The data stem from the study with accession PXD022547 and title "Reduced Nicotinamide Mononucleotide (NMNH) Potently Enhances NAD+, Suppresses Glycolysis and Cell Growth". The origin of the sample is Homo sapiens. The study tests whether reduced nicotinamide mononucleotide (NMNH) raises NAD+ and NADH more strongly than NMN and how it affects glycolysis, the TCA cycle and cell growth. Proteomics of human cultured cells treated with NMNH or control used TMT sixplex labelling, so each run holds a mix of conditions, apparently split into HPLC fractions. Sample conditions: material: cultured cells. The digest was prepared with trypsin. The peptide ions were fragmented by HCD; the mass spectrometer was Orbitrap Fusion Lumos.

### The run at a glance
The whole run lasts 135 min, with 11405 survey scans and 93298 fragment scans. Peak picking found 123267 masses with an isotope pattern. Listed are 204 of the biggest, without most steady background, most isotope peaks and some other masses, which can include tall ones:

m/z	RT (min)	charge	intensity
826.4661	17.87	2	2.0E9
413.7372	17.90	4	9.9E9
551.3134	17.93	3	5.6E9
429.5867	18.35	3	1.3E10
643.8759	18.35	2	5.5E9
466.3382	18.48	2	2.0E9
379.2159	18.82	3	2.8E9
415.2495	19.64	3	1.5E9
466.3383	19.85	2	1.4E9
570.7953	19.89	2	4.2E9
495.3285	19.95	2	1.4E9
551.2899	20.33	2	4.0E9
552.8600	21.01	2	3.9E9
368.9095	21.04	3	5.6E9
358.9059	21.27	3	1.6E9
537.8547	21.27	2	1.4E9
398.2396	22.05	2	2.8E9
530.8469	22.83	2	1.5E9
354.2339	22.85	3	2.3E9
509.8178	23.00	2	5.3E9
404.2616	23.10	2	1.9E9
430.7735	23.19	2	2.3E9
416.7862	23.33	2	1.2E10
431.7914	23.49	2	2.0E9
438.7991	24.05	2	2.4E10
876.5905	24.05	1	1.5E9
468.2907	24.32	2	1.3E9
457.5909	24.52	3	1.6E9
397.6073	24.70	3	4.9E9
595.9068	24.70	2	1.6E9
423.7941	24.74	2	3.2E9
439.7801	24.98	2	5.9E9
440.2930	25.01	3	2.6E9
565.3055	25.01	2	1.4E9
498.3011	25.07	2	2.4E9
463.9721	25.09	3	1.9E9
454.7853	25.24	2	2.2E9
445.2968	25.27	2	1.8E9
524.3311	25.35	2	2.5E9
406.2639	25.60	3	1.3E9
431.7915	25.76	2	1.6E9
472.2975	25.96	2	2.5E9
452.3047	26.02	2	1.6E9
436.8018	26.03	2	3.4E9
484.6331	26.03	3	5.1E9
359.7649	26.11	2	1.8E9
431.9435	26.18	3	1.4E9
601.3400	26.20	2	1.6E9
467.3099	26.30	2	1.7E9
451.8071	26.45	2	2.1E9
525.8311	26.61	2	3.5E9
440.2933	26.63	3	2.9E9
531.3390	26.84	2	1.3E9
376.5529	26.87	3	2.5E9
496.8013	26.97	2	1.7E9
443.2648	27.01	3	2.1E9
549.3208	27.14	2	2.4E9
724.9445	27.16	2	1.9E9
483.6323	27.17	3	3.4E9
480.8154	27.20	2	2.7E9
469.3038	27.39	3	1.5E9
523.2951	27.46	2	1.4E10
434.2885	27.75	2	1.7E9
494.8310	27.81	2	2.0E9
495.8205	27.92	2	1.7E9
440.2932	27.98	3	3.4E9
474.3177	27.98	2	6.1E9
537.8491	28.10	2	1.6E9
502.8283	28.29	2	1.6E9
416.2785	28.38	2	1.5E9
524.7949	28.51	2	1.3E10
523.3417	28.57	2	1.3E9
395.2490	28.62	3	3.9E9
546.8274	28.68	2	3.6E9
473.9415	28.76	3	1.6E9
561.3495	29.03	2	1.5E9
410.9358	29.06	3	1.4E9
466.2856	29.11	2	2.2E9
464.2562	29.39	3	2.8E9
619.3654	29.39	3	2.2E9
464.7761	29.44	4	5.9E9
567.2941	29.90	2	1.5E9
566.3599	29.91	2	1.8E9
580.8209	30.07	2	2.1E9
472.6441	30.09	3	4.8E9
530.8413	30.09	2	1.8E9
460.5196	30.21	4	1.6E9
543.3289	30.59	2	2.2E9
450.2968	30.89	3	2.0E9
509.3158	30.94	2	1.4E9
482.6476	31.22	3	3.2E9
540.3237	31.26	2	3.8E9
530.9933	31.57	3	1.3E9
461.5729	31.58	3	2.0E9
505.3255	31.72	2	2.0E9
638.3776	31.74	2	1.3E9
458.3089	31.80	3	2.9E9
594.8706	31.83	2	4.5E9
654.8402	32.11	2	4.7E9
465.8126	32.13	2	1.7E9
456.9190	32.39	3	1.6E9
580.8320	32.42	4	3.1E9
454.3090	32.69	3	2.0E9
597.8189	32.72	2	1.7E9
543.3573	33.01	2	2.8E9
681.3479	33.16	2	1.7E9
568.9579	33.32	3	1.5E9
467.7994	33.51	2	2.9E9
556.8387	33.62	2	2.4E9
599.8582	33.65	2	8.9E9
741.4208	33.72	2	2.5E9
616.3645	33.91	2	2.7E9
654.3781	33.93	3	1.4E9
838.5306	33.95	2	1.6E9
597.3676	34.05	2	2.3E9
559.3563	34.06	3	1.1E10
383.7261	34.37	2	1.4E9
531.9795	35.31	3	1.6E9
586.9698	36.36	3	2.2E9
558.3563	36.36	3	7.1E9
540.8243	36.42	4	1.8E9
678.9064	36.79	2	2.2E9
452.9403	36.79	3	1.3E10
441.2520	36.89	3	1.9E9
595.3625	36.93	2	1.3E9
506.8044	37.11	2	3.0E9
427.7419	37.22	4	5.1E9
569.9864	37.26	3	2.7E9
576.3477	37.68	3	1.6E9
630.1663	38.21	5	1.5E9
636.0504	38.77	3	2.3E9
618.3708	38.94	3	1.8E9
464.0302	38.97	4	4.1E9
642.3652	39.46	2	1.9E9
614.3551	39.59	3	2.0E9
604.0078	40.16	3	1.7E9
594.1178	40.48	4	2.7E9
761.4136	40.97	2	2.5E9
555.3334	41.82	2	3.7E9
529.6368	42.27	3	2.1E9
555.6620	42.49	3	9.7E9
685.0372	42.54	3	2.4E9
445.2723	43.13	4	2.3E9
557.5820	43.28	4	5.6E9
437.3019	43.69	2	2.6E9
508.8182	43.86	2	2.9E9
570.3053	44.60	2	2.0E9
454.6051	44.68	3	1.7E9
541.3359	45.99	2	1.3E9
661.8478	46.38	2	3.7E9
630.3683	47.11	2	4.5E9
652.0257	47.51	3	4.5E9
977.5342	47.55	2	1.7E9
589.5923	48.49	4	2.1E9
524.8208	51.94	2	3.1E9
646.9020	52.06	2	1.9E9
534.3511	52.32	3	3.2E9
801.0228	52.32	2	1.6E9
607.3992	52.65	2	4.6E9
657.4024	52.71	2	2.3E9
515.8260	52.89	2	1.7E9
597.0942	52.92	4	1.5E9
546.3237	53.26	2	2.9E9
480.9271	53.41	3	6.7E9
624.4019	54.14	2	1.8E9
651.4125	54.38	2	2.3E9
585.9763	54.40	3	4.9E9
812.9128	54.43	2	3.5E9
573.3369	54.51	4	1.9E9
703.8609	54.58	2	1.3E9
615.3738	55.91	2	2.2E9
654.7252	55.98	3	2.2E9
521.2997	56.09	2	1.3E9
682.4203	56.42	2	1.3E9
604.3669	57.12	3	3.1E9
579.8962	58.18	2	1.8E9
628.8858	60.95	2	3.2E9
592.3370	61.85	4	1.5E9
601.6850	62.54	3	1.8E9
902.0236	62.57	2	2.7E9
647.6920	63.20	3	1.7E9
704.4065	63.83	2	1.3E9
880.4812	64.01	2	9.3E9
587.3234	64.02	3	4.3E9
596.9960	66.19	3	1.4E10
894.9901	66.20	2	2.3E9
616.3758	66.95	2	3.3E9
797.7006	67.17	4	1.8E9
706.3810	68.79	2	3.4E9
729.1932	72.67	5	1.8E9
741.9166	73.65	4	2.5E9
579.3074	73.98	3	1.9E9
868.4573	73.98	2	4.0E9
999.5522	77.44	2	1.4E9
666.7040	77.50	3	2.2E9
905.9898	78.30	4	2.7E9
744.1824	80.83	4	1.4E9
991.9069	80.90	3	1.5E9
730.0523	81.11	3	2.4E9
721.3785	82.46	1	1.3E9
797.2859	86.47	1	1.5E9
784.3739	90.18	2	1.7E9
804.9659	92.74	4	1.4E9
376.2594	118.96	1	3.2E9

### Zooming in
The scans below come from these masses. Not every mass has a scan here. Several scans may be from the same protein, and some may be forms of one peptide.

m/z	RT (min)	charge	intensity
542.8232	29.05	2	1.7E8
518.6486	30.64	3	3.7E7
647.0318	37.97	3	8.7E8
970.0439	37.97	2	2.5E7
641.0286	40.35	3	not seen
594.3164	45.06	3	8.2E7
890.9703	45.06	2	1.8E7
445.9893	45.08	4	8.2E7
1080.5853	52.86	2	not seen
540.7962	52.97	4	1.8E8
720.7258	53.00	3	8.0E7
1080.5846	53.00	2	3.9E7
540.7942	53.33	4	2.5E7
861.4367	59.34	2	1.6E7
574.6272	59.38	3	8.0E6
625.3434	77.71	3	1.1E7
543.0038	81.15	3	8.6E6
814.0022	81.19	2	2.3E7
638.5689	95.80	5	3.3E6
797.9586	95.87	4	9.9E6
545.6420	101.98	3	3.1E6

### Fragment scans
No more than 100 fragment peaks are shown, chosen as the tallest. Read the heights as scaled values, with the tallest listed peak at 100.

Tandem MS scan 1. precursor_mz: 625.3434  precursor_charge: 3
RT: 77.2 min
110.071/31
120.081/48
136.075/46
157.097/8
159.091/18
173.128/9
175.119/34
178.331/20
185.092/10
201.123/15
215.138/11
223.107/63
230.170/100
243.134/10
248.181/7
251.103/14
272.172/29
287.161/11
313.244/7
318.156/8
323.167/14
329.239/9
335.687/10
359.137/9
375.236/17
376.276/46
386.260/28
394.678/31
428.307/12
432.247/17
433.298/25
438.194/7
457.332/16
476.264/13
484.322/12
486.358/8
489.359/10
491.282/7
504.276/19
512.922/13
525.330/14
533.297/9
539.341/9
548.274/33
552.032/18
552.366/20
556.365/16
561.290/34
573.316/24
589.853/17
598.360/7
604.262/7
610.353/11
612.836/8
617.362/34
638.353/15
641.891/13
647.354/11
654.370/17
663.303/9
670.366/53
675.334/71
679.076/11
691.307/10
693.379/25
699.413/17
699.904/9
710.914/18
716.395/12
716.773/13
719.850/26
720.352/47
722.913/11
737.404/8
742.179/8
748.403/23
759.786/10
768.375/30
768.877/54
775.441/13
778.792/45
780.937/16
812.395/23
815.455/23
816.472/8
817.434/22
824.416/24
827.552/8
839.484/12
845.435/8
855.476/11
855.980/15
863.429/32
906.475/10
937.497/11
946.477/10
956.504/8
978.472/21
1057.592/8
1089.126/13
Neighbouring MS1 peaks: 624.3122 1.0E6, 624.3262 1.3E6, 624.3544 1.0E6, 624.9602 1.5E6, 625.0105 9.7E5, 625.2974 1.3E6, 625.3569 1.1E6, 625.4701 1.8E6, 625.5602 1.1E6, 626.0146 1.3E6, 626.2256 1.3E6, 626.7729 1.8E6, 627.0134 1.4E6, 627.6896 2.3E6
Interpreted peaks:
cleaved tag	230.170
y6	670.366
imm. F	120.081
y1	175.119
y5	573.316
b5	815.455
b11^2	748.403
y7	817.434
imm. W	159.091
b2	457.332
y4	476.264
y5^2	287.161
y6^2	335.687
y8	946.477
b7	1057.592
ID: VK(+229.16)WGDIEFPPPFGR [99%]

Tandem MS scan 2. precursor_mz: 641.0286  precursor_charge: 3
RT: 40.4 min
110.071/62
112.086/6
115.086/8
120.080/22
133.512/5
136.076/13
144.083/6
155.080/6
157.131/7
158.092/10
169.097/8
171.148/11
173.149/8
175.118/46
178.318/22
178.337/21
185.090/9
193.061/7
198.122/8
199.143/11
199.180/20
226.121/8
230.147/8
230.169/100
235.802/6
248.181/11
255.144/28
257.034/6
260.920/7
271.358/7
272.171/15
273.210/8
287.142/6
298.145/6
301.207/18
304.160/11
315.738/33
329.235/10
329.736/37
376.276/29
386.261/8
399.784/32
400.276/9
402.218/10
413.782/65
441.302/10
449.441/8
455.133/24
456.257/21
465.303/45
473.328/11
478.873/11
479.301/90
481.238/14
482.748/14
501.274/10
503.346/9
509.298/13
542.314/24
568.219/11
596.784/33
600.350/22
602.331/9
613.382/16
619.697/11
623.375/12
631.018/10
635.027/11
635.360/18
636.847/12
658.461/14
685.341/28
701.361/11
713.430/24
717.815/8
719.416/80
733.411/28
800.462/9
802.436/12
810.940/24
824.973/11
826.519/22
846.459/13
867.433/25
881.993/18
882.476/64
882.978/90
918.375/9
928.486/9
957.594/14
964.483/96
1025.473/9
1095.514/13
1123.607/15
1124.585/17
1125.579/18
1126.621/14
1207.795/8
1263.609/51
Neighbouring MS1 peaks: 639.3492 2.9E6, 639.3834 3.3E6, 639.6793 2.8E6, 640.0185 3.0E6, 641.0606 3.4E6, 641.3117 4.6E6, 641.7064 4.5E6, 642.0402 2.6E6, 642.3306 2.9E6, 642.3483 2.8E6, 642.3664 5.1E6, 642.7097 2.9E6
Interpreted peaks:
cleaved tag	230.169
y9	964.483
b5^2	479.301
b4^2	413.782
y12	1263.609
y1	175.118
b2^2	329.736
y2-17	255.144
b10^2	733.411
y8	867.433
y13^2	810.940
y4	456.257
b1	301.207
precursor-17^3	635.360
y2	272.171
b5	957.594
b2	658.461
y9^2	482.748
y10	1095.514
precursor-18^3	635.027
y1-17	158.092
a1	273.210
imm. R-17	112.086
ID: (+229.16)-AK(+229.16)PAMPQD(-18.01)SVPSPR [65%] or (+229.16)-AK(+229.16)PAMPQDS(-18.01)VPSPR [20%] or something unlisted [15%]
The fragments leave the site open.

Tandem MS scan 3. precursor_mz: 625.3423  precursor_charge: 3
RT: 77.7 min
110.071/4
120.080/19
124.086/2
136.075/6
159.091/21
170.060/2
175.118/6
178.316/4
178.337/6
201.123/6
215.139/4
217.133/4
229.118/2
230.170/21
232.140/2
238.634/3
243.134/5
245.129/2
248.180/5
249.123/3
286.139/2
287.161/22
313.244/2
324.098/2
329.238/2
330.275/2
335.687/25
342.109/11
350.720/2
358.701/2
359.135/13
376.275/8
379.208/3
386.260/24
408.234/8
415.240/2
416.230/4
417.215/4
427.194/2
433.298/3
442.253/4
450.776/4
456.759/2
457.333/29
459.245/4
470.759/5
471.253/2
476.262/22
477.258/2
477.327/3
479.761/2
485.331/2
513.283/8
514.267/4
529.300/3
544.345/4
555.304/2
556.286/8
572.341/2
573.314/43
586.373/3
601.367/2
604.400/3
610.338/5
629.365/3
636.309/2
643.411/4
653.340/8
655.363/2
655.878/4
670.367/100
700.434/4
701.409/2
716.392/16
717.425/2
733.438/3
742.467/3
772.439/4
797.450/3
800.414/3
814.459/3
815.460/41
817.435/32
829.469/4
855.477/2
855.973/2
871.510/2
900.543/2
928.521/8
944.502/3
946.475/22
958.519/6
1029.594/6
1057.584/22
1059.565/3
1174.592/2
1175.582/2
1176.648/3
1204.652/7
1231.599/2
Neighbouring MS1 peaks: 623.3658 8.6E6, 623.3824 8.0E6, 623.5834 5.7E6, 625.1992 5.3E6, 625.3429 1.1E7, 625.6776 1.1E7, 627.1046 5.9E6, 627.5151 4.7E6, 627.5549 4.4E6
The same precursor as scan 1. Shared peaks include that scan's y1, y4, y5, y5^2, y6, y6^2, y7 and y8.
Interpreted peaks:
y6	670.367
y5	573.314
b5	815.460
y7	817.435
b2	457.333
y6^2	335.687
y5^2	287.161
b7	1057.584
y8	946.475
y4	476.262
cleaved tag	230.170
imm. W	159.091
imm. F	120.080
internal K(+229.16)WGD	716.392
internal WGD	359.135
y5-17	556.286
y6-17	653.340
b5^2	408.234
b8	1204.652
internal DI-28	201.123
y1	175.118
a7	1029.594
internal IE	243.134
b3	643.411
internal FP-28	217.133
b4	700.434
internal IE-28	215.139
internal K(+229.16)W	544.345
y4^2	238.634
b5-18	797.450
y9	1059.565
y3	379.208
b7^2	529.300
y7-17	800.414
internal FP	245.129
internal DI	229.118
internal GDI	286.139
y10	1174.592
y11	1231.599
internal K(+229.16)WG	601.367
y2	232.140
b4^2	350.720
ID: VK(+229.16)WGDIEFPPPFGR [99%]

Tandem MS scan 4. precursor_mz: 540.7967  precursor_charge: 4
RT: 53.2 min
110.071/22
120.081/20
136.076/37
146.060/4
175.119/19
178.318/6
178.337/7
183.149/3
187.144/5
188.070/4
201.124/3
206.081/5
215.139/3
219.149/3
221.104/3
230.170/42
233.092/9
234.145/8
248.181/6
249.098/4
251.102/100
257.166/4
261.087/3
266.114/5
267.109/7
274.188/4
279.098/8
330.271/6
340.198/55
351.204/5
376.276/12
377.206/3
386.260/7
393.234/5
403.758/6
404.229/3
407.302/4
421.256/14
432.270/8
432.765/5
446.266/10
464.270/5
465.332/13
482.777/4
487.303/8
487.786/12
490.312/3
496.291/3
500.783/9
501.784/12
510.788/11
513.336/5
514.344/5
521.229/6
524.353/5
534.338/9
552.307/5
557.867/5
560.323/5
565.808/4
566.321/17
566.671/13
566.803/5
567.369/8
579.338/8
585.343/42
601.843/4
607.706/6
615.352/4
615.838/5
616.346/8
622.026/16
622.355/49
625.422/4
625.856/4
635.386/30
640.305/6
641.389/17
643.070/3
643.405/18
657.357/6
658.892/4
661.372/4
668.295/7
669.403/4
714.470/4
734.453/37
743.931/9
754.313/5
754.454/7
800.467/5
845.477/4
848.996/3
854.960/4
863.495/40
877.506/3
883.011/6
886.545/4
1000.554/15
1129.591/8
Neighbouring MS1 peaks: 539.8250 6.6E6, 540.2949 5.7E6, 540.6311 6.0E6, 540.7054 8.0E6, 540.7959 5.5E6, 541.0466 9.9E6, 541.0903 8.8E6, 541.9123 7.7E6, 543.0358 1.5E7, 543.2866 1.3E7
Interpreted peaks:
a2	251.102
cleaved tag	230.170
y13^3	585.343
y7	863.495
imm. Y	136.076
y6	734.453
y5	635.386
imm. H	110.071
imm. F	120.081
y1	175.119
y8	1000.554
y3	421.256
y4	534.338
y8^2	500.783
y10^2	743.931
y9	1129.591
internal K(+229.16)E	487.303
b2	279.098
internal EH	267.109
y11^2	800.467
internal TI-28	187.144
internal GPLK(+229.16)	625.422
internal EH-18	249.098
y2	274.188
y7-18	845.477
y3-17	404.229
y10^3	496.291
internal VT	201.124
y12^2	848.996
y13^2	877.506
b2-18	261.087
y9^3	377.206
internal TI	215.139
ID: DYQGPLK(+229.16)EHEVTIFVR [99%]

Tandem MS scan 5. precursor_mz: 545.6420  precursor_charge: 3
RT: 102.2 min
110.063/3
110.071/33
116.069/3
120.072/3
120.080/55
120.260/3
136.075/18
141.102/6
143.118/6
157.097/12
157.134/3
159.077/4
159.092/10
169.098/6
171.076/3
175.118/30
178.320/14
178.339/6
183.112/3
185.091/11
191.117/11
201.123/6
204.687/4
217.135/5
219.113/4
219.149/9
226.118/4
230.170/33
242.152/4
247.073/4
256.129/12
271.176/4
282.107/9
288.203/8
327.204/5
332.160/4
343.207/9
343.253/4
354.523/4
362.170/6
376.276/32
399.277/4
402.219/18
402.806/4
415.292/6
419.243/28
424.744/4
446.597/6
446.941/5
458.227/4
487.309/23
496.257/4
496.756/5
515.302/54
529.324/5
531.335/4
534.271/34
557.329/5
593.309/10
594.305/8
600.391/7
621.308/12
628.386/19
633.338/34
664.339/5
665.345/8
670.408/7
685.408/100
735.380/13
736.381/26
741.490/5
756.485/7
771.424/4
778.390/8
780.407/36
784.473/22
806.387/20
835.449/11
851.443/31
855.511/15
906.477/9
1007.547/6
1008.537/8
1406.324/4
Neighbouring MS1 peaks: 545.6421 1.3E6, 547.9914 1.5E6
Interpreted peaks:
b5	685.408
imm. F	120.080
b3	515.302
y6	780.407
y5	633.338
y4	534.271
cleaved tag	230.170
y7	851.443
y1	175.118
y3	419.243
a3	487.309
b6	784.473
b4	628.386
b2	402.219
b7	855.511
internal GV	157.097
internal AF-28	191.117
y2	288.203
a6	756.485
a4	600.391
internal FVD	362.170
internal AF	219.113
internal DM	247.073
y2-17	271.176
ID: (+229.16)-DGLIGVAFVDMLR [99%]

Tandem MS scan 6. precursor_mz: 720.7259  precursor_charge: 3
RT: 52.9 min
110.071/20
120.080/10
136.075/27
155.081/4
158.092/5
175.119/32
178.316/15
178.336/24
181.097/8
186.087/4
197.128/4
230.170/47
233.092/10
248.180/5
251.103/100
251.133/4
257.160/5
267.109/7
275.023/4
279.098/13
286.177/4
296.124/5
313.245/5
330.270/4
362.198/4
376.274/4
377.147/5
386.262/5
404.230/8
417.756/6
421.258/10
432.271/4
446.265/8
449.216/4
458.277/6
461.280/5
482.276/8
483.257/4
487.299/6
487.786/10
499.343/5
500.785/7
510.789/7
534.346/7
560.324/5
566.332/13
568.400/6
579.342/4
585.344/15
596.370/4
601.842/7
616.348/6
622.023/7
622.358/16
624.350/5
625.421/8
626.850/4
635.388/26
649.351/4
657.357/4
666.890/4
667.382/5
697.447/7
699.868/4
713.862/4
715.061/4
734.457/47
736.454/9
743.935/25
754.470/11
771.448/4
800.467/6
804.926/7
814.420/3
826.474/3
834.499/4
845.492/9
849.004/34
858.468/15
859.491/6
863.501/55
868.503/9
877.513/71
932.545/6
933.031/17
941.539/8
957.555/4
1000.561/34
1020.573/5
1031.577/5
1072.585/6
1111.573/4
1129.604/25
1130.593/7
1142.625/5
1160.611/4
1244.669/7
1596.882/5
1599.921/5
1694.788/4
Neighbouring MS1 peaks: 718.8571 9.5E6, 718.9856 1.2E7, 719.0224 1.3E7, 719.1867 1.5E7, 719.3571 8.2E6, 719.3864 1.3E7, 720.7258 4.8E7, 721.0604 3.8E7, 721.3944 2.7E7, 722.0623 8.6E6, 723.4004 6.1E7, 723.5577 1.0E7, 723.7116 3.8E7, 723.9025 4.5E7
The same neutral mass as scan 4, at another charge and at about the same time. Recurring here: scan 4's y8, y8^2, y9, y10^2, y11^2, y12^2, y13^2 and y13^3.
Interpreted peaks:
a2	251.103
y13^2	877.513
y7	863.501
y6	734.457
cleaved tag	230.170
y8	1000.561
y12^2	849.004
y1	175.119
imm. Y	136.075
y5	635.388
y10^2	743.935
y9	1129.604
imm. H	110.071
y14-17^2	933.031
y13^3	585.344
b2	279.098
y3	421.258
imm. F	120.080
y13-18^2	868.503
y7-18	845.492
y14^2	941.539
internal GPLK(+229.16)	625.421
y3-17	404.230
b12-18^2	804.926
internal EH	267.109
y8^2	500.785
internal PLK(+229.16)E	697.447
y4	534.346
y14-18^2	932.545
y11^2	800.467
internal PLK(+229.16)	568.400
y1-17	158.092
b7	1031.577
internal VTIF	461.280
y2-17	257.160
b9^2	649.351
b10^2	713.862
b8	1160.611
precursor-17^3	715.061
internal GP	155.081
internal QG	186.087
ID: DYQGPLK(+229.16)EHEVTIFVR [99%]

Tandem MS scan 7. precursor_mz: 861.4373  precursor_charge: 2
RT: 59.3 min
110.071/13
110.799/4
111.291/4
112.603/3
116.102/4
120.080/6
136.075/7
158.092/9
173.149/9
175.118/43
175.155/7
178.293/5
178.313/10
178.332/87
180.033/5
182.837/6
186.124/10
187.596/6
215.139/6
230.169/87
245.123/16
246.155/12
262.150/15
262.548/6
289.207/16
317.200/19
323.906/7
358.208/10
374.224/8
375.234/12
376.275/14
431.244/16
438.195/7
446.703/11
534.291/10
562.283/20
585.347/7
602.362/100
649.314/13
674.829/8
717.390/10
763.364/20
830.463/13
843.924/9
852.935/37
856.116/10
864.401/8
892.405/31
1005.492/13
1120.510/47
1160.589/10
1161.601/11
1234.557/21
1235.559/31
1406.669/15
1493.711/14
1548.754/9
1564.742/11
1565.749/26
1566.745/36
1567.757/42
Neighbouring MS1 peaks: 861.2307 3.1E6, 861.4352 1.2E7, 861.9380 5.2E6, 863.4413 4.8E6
Interpreted peaks:
y5	602.362
cleaved tag	230.169
b9	1120.510
y1	175.118
precursor-17^2	852.935
b7	892.405
b10	1234.557
b4	562.283
b6	763.364
b1	317.200
b3	431.244
y2-17	245.123
a1	289.207
y2	262.150
y7	830.463
b5	649.314
b8	1005.492
y3	375.234
y10 iso1	1161.601
y6	717.390
y10	1160.589
a4	534.291
y3-17	358.208
y1-17	158.092
a7	864.401
y12^2	674.829
b2	374.224
ID: (+229.16)-SGGMSNELN(+0.98)NIISR [99%]

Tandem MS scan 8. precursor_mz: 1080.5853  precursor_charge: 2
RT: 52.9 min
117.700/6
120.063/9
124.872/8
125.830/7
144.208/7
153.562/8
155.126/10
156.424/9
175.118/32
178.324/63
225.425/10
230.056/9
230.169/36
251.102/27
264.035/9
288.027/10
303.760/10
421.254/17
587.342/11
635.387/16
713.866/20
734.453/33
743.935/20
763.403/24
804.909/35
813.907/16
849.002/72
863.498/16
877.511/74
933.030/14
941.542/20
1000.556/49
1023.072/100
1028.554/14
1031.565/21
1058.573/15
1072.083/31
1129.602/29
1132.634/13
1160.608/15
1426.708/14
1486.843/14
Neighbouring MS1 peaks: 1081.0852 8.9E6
Same neutral mass as scan 6, at another charge and at about the same time. The peaks in common include scan 6's y6, y7, y8, y9, y10^2, y12^2, y13^2 and y14^2.
Interpreted peaks:
y15^2	1023.072
y13^2	877.511
y12^2	849.002
y8	1000.556
cleaved tag	230.169
b12-18^2	804.909
y6	734.453
y1	175.118
precursor-17^2	1072.083
y9	1129.602
a2	251.102
b11^2	763.403
b7	1031.565
b10^2	713.866
y14^2	941.542
y10^2	743.935
y3	421.254
b12^2	813.907
y5	635.387
y7	863.498
b8	1160.608
y10	1486.843
b10	1426.708
y14-17^2	933.030
ID: DYQGPLK(+229.16)EHEVTIFVR [99%]

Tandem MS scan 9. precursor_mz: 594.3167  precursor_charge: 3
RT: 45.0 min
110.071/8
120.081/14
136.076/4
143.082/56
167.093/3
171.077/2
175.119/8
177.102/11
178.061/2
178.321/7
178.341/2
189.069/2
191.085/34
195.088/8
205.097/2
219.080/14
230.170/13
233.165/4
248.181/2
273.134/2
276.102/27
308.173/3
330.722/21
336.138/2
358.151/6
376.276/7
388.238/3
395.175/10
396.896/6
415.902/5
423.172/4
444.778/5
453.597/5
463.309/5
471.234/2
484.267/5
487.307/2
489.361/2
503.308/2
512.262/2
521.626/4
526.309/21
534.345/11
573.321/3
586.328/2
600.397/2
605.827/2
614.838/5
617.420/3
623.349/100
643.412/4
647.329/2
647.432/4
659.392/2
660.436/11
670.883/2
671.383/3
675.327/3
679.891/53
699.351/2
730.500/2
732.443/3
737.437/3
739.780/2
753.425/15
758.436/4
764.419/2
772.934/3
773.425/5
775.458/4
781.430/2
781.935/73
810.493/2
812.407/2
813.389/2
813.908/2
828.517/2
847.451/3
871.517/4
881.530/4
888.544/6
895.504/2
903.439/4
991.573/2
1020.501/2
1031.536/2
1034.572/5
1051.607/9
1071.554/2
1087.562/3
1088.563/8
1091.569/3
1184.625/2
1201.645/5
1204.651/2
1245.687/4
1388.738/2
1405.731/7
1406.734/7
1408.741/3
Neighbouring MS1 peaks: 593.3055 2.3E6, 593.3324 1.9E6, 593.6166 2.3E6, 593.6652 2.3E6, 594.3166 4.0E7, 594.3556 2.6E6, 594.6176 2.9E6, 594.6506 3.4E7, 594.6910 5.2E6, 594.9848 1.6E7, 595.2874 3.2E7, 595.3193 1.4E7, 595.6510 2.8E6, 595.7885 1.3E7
Interpreted peaks:
y8^2	623.349
y11^2	781.935
y9^2	679.891
a2	191.085
b3	276.102
y6^2	526.309
y3^2	330.722
y10^2	753.425
imm. F	120.081
b2	219.080
cleaved tag	230.170
internal GF-28	177.102
y3	660.436
a4	395.175
y6	1051.607
internal GH	195.088
imm. H	110.071
y1	175.119
y5	888.544
internal GHY	358.151
y11-17^2	773.425
y5^2	444.778
y8-17^2	614.838
y8	1245.687
y4-17	758.436
y11^3	521.626
b4	423.172
y4	775.458
y3-17	643.412
imm. Y	136.076
y5-17	871.517
y11-18^2	772.934
internal IGH	308.173
y9-17^2	671.383
internal GH-28	167.093
y4^2	388.238
y12^2	847.451
internal MGF	336.138
internal GF	205.097
y7-17^2	586.328
internal IGHY	471.234
internal MG	189.069
y9-18^2	670.883
ID: SMGFIGHYLDQK(+229.16)R [99%]

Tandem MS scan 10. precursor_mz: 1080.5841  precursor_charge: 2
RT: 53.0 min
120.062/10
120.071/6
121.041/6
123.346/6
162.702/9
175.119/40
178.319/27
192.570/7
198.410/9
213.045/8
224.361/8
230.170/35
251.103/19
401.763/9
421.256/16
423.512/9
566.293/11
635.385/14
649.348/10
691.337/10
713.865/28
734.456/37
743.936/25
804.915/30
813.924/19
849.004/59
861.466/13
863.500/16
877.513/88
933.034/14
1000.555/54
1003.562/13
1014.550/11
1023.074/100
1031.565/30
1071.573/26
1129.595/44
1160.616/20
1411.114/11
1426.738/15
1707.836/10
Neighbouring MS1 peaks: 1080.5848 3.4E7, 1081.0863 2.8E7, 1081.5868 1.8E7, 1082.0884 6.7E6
The same neutral mass as scan 6, at another charge and at about the same time. Recurring here: that scan's y5, y6, y7, y8, y9, y10^2, y12^2 and y13^2.
Interpreted peaks:
y15^2	1023.074
y13^2	877.513
y12^2	849.004
y8	1000.555
y9	1129.595
y1	175.119
y6	734.456
cleaved tag	230.170
b12-18^2	804.915
b7	1031.565
b10^2	713.865
precursor-18^2	1071.573
y10^2	743.936
b8	1160.616
a2	251.103
b12^2	813.924
y7	863.500
y3	421.256
b10	1426.738
y14-17^2	933.034
y5	635.385
b13-18^2	861.466
b7-17	1014.550
b9^2	649.348
ID: DYQGPLK(+229.16)EHEVTIFVR [99%]

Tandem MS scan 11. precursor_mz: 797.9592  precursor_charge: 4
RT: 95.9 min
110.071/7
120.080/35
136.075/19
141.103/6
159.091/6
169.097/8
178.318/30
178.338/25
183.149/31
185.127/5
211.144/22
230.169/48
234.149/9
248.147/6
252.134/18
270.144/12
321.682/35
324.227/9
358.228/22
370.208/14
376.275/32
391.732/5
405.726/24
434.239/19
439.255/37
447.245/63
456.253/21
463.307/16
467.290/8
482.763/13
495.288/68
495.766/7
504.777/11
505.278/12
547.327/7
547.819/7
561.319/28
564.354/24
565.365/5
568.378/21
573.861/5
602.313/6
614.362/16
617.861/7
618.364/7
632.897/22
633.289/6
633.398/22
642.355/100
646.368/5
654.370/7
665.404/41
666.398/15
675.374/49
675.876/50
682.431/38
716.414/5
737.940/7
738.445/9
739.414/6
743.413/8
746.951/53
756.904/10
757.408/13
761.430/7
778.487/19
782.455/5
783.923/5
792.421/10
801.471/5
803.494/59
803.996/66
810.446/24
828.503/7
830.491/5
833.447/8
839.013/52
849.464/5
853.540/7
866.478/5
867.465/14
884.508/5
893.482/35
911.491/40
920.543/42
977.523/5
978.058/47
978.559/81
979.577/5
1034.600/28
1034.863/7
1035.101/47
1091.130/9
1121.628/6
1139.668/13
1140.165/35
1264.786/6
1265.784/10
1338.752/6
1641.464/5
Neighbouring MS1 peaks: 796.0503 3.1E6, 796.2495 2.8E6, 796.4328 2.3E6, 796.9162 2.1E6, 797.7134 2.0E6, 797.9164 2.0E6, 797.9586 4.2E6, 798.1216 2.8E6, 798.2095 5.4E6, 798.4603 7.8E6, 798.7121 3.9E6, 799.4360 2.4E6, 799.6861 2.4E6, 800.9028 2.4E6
Interpreted peaks:
b3	642.355
y13^2 iso1	978.559
b2	495.288
y10^2 iso1	803.996
b6-18^2	447.245
y10^2	803.494
y9^2	746.951
y11^2	839.013
b10^2 iso1	675.876
b10^2	675.374
cleaved tag	230.169
y13^2	978.058
y14^2 iso1	1035.101
y12^2	920.543
y4	665.404
b6	911.491
y8^2	682.431
internal PLLD	439.255
b3^2	321.682
b6-18	893.482
imm. F	120.080
y1	376.275
internal PL-28	183.149
b8^2	561.319
y14^2	1034.600
y3	564.354
b5	810.446
b5^2	405.726
internal PL	211.144
b1	358.228
y7^2 iso1	633.398
y7^2	632.897
y6^2	568.378
b6^2	456.253
imm. Y	136.075
y5	778.487
internal PAT-18	252.134
a3	614.362
y2	463.307
b4^2	370.208
b11^2 iso1	757.408
y16^2	1139.668
internal PAT	270.144
b7^2 iso1	505.278
b7^2	504.777
b11^2	756.904
b12^2	792.421
internal PLL	324.227
y9-17^2	738.445
internal PA	169.097
a2	467.290
b9^2 iso1	618.364
y3-17	547.327
imm. H	110.071
b7-18^2	495.766
b9^2	617.861
b4	739.414
internal PA-28	141.103
b2^2	248.147
b8	1121.628
y7	1264.786
a5	782.455
internal AL	185.127
ID: (+229.16)-QHFPATPLLDYALEVEK(+229.16)ITTSK(+229.16) [99%]

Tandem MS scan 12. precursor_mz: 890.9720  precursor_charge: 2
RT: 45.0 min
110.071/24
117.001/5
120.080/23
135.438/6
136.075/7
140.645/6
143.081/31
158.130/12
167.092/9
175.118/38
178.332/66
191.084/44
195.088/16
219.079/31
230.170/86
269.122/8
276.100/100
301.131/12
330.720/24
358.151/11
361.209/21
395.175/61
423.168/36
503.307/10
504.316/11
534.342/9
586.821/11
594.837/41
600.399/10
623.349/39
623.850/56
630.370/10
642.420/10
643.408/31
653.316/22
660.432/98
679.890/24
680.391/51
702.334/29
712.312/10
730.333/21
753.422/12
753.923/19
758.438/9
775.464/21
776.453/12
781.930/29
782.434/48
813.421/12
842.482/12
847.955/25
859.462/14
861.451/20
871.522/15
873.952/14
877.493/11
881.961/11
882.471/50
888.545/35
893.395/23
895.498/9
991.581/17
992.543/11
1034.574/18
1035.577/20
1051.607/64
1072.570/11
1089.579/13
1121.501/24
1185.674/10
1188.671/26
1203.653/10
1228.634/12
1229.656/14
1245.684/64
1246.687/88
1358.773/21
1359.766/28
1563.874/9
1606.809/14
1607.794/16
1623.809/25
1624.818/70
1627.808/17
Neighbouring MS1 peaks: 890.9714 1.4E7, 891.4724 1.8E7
Same neutral mass as scan 9, at another charge and at about the same time. Recurring here: scan 9's y4, y5, y6, y8, y8^2, y9^2, y10^2 and y11^2.
Interpreted peaks:
b3	276.100
y3	660.432
y8 iso1	1246.687
cleaved tag	230.170
y8	1245.684
y6	1051.607
a4	395.175
y8^2 iso1	623.850
y11^2 iso1	782.434
a2	191.084
y7^2	594.837
y8^2	623.349
y1	175.118
b4	423.168
y5	888.545
b2	219.079
y3-17	643.408
a7	702.334
y11^2	781.930
y9 iso1	1359.766
y7	1188.671
y9^2	679.890
b10	1121.501
imm. H	110.071
imm. F	120.080
b8	893.395
y4	775.464
y9	1358.773
b7	730.333
y6-17 iso1	1035.577
y10^2 iso1	753.923
y6-17	1034.574
internal GH	195.088
y5-17	871.522
b12	1606.809
internal HY	301.131
y10^2	753.422
precursor-18^2	881.961
internal GHY	358.151
y3-18	642.420
internal GH-28	167.092
y4-17	758.438
imm. Y	136.075
ID: SMGFIGHYLDQK(+229.16)R [99%]

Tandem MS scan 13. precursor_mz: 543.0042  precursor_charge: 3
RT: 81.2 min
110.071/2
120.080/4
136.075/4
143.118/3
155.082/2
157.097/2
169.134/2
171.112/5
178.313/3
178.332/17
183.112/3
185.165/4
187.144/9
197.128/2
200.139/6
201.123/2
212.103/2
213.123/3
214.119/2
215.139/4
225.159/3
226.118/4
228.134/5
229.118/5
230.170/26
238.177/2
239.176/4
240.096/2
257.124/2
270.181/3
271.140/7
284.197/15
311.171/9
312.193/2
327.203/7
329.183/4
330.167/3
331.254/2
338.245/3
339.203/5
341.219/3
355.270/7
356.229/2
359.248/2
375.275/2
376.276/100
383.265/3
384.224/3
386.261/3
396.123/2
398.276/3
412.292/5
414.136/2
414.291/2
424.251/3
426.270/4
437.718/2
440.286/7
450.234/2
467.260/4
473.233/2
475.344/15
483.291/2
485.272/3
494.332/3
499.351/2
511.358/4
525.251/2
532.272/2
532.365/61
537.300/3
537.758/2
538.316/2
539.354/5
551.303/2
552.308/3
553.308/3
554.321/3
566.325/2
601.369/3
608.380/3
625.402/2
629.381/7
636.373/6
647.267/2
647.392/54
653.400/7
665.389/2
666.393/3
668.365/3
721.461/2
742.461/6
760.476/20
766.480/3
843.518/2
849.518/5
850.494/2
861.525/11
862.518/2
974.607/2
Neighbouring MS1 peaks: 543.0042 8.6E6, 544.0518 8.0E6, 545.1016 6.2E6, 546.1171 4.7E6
Interpreted peaks:
y1	376.276
y3	532.365
y4	647.392
cleaved tag	230.170
y5	760.476
y2	475.344
b3	284.197
y6	861.525
internal LT-28	187.144
internal NLT-18	311.171
b5	440.286
internal GVN	271.140
y4-18	629.381
internal VNL	327.203
b7	653.400
a4	355.270
b7-17	636.373
internal NL-28	200.139
y5-18	742.461
b2	171.112
internal LD	229.118
b9-18	849.518
b6	539.354
a5	412.292
internal NL	228.134
internal LT	215.139
a6	511.358
internal NLT	329.183
b4	383.265
internal GLV	270.181
a2	143.118
b8	766.480
internal TLD	330.167
internal GVNL	384.224
internal LD-28	201.123
internal VN	214.119
internal LT-18	197.128
a7	625.402
y2^2	238.177
y1-17	359.248
y6-18	843.518
internal VG	157.097
y7	974.607
ID: LGLVGVNLTLDGVK(+229.16) [99%]

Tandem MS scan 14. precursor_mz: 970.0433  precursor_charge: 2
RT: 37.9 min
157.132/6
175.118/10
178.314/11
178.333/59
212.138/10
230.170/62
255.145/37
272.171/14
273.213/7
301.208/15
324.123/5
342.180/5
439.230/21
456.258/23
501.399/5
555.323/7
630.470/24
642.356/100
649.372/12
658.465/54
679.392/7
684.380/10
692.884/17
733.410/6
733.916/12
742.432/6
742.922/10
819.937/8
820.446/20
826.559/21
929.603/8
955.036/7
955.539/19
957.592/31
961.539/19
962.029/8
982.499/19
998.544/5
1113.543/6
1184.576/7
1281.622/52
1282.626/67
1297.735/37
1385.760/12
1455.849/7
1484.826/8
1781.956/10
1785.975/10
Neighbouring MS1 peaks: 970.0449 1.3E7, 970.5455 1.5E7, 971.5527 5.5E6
Interpreted peaks:
y6	642.356
y12 iso1	1282.626
cleaved tag	230.170
b2	658.465
y12	1281.622
y2-17	255.145
b8	1297.735
b5	957.592
a2	630.470
y4	456.258
y4-17	439.230
b4	826.559
precursor-17^2	961.539
y9	982.499
b9^2	692.884
b1	301.208
y2	272.171
b8^2	649.372
b10-17^2	733.916
y1	175.118
b9-17^2	684.380
a5	929.603
y13^2	819.937
a1	273.213
y11	1184.576
y5	555.323
b10^2	742.432
y10	1113.543
b10-18^2	733.410
y3-17	342.180
ID: (+229.16)-AK(+229.16)PAMPQDSVPSPR [99%]

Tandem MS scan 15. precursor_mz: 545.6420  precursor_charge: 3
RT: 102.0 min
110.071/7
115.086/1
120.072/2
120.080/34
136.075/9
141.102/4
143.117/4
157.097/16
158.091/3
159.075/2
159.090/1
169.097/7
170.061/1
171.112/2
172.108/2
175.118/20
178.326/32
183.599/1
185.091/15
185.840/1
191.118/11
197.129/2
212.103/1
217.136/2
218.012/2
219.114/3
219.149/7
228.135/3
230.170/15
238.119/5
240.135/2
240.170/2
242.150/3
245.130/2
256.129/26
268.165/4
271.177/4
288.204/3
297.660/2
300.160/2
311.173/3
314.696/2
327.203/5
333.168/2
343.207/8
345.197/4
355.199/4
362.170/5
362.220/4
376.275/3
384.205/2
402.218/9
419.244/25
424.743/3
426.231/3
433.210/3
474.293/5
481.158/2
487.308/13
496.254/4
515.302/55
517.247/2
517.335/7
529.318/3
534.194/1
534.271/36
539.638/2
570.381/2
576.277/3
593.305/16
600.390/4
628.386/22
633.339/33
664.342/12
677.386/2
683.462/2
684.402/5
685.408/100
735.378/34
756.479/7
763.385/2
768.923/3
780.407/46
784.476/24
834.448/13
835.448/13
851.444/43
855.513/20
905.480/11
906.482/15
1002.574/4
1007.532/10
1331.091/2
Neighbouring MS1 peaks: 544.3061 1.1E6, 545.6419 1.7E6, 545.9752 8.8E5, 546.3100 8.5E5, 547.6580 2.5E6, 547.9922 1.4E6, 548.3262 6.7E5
Same precursor as scan 5 and at about the same time. Shared peaks include scan 5's b7, y1, y2, y3, y4, y5, y6 and y7.
Interpreted peaks:
b5	685.408
b3	515.302
y6	780.407
y7	851.444
y4	534.271
imm. F	120.080
y5	633.339
y3	419.244
b6	784.476
b4	628.386
b7	855.513
y1	175.118
internal GV	157.097
cleaved tag	230.170
a3	487.308
internal AF-28	191.118
y9	1007.532
b2	402.218
a6	756.479
internal FVD	362.170
a4	600.390
y2-17	271.177
b1	345.197
internal GL-28	143.117
b8	1002.574
y2	288.204
internal AFVD	433.210
internal GVA	228.135
internal AF	219.114
y1-17	158.091
internal GL	171.112
precursor-18^3	539.638
internal ML-28	217.136
y4-17	517.247
y6-17	763.385
b2-18	384.205
internal ML	245.130
ID: (+229.16)-DGLIGVAFVDMLR [99%]

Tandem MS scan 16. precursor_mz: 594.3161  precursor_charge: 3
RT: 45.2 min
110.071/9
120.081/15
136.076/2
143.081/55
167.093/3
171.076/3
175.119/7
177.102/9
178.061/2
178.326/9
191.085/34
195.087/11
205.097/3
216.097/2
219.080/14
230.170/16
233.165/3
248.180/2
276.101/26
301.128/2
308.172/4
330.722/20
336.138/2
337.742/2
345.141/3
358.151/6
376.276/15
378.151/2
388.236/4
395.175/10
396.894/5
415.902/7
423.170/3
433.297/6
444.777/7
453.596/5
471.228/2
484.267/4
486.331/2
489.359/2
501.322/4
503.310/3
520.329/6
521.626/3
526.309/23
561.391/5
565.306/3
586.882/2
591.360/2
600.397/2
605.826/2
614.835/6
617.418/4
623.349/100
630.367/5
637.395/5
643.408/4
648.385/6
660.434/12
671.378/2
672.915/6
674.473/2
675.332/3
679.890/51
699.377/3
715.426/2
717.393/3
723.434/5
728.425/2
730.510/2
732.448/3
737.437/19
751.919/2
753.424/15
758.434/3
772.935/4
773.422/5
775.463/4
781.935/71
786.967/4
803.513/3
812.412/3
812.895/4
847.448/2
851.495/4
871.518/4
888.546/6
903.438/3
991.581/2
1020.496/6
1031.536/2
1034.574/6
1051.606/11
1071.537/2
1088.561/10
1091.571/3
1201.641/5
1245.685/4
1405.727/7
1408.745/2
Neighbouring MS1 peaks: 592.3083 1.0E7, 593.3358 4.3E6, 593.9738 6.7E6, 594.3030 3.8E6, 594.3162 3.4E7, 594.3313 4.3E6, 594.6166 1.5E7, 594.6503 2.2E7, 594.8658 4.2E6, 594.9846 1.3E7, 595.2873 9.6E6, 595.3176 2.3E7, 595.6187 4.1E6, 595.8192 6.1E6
The same precursor as scan 9 and at about the same time. The peaks in common include scan 9's y6^2, y8, y8^2, y9^2, y10^2, y11^2, y11^3 and y12^2.
Interpreted peaks:
y8^2	623.349
y11^2	781.935
y9^2	679.890
a2	191.085
b3	276.101
y6^2	526.309
y3^2	330.722
cleaved tag	230.170
imm. F	120.081
y10^2	753.424
b2	219.080
y3	660.434
internal GH	195.087
y6	1051.606
a4	395.175
internal GF-28	177.102
imm. H	110.071
y1	175.119
y5^2	444.777
y5	888.546
internal GHY	358.151
y6-17	1034.574
y8-17^2	614.835
y11-17^2	773.422
y8	1245.685
y11-18^2	772.935
internal IGH	308.172
y3-17	643.408
y4	775.463
y5-17	871.518
y4^2	388.236
y11^3	521.626
y4-17	758.434
y12^3	565.306
internal GH-28	167.093
b4	423.170
internal GF	205.097
internal HY	301.128
y9-17^2	671.378
internal MGF	336.138
y12^2	847.448
imm. Y	136.076
ID: SMGFIGHYLDQK(+229.16)R [99%]

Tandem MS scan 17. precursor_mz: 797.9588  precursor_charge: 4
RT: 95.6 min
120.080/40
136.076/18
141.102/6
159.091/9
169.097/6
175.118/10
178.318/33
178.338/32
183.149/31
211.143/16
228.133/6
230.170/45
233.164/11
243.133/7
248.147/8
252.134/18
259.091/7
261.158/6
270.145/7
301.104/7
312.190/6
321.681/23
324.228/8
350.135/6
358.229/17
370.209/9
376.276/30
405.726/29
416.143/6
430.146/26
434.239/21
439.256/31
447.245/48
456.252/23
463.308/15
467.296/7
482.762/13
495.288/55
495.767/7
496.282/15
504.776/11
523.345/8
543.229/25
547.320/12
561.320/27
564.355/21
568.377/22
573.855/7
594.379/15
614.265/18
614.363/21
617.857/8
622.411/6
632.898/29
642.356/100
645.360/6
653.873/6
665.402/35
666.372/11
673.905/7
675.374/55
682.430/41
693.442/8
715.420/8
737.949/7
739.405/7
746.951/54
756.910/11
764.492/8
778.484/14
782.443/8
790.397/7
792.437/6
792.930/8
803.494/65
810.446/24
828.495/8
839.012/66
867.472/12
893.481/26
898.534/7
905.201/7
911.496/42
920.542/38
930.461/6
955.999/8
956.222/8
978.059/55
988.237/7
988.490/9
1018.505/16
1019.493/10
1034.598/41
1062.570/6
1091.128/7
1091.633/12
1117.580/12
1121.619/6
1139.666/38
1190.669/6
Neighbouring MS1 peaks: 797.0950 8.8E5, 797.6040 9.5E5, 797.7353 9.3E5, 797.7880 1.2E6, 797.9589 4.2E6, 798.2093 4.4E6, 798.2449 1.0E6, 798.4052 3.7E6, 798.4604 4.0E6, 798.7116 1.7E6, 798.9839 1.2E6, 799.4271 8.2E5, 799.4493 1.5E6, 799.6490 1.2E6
Same precursor as scan 11 and at about the same time. Recurring here: that scan's y8^2, y9^2, y10^2, y11^2, y12^2, y13^2, y14^2 and y16^2.
Interpreted peaks:
b3	642.356
y11^2	839.012
y10^2	803.494
y13^2	978.059
b10^2	675.374
b2	495.288
y9^2	746.951
b6-18^2	447.245
cleaved tag	230.170
b6	911.496
y8^2	682.430
y14^2	1034.598
imm. F	120.080
y12^2	920.542
y16^2	1139.666
y4	665.402
internal PL-28	183.149
internal PLLD	439.256
y1	376.276
b5^2	405.726
y7^2	632.898
b8^2	561.320
b6-18	893.481
b5	810.446
b3^2	321.681
b6^2	456.252
y6^2	568.377
a3	614.363
y3	564.355
imm. Y	136.076
internal PAT-18	252.134
b1	358.229
internal PL	211.143
y2	463.308
y5	778.484
y15^2 iso1	1091.633
b7^2	504.776
b11^2	756.910
b10-18^2	666.372
b4^2	370.209
b9^2	617.857
internal EVEK(+229.16)	715.420
b2^2	248.147
internal PLL	324.228
y9-18^2	737.949
y15^2	1091.128
a2	467.296
internal LE	243.133
b4	739.405
internal PAT	270.145
b7-18^2	495.767
internal DYA	350.135
b8	1121.619
internal PA-28	141.102
internal TPL	312.190
internal PA	169.097
ID: (+229.16)-QHFPATPLLDYALEVEK(+229.16)ITTSK(+229.16) [99%]

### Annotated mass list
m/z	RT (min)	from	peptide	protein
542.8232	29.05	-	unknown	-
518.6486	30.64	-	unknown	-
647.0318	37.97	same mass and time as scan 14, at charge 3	(+229.16)-AK(+229.16)PAMPQDSVPSPR	ACLY
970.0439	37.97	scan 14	(+229.16)-AK(+229.16)PAMPQDSVPSPR	ACLY
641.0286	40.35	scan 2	(+229.16)-AK(+229.16)PAMPQD(-18.01)SVPSPR (site uncertain)	ACLY
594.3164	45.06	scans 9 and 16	SMGFIGHYLDQK(+229.16)R	ACLY
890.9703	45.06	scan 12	SMGFIGHYLDQK(+229.16)R	ACLY
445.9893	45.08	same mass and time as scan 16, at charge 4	SMGFIGHYLDQK(+229.16)R	ACLY
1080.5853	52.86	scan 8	DYQGPLK(+229.16)EHEVTIFVR	ACLY
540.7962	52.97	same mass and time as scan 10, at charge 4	DYQGPLK(+229.16)EHEVTIFVR	ACLY
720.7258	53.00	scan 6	DYQGPLK(+229.16)EHEVTIFVR	ACLY
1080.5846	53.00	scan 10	DYQGPLK(+229.16)EHEVTIFVR	ACLY
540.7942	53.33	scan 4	DYQGPLK(+229.16)EHEVTIFVR	ACLY
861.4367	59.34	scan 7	(+229.16)-SGGMSNELN(+0.98)NIISR	ACLY
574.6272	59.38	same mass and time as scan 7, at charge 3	(+229.16)-SGGMSNELN(+0.98)NIISR	ACLY
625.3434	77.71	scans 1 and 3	VK(+229.16)WGDIEFPPPFGR	ACLY
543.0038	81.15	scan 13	LGLVGVNLTLDGVK(+229.16)	ACLY
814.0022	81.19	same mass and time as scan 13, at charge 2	LGLVGVNLTLDGVK(+229.16)	ACLY
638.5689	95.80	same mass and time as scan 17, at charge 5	(+229.16)-QHFPATPLLDYALEVEK(+229.16)ITTSK(+229.16)	ACLY
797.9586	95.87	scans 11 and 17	(+229.16)-QHFPATPLLDYALEVEK(+229.16)ITTSK(+229.16)	ACLY
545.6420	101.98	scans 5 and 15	(+229.16)-DGLIGVAFVDMLR	ACLY

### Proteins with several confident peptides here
- Scans 1, 2, 3, 4, 5, 6, 7, 8, 9, 10, 11, 12, 13, 14, 15, 16 and 17: 8 peptides of ATP-citrate synthase (ACLY, P53396). These scans cover residues 69-82, 231-244, 363-378, 470-483, 663-676, 996-1017, 1026-1038 and 1066-1078 of its 1101 residues.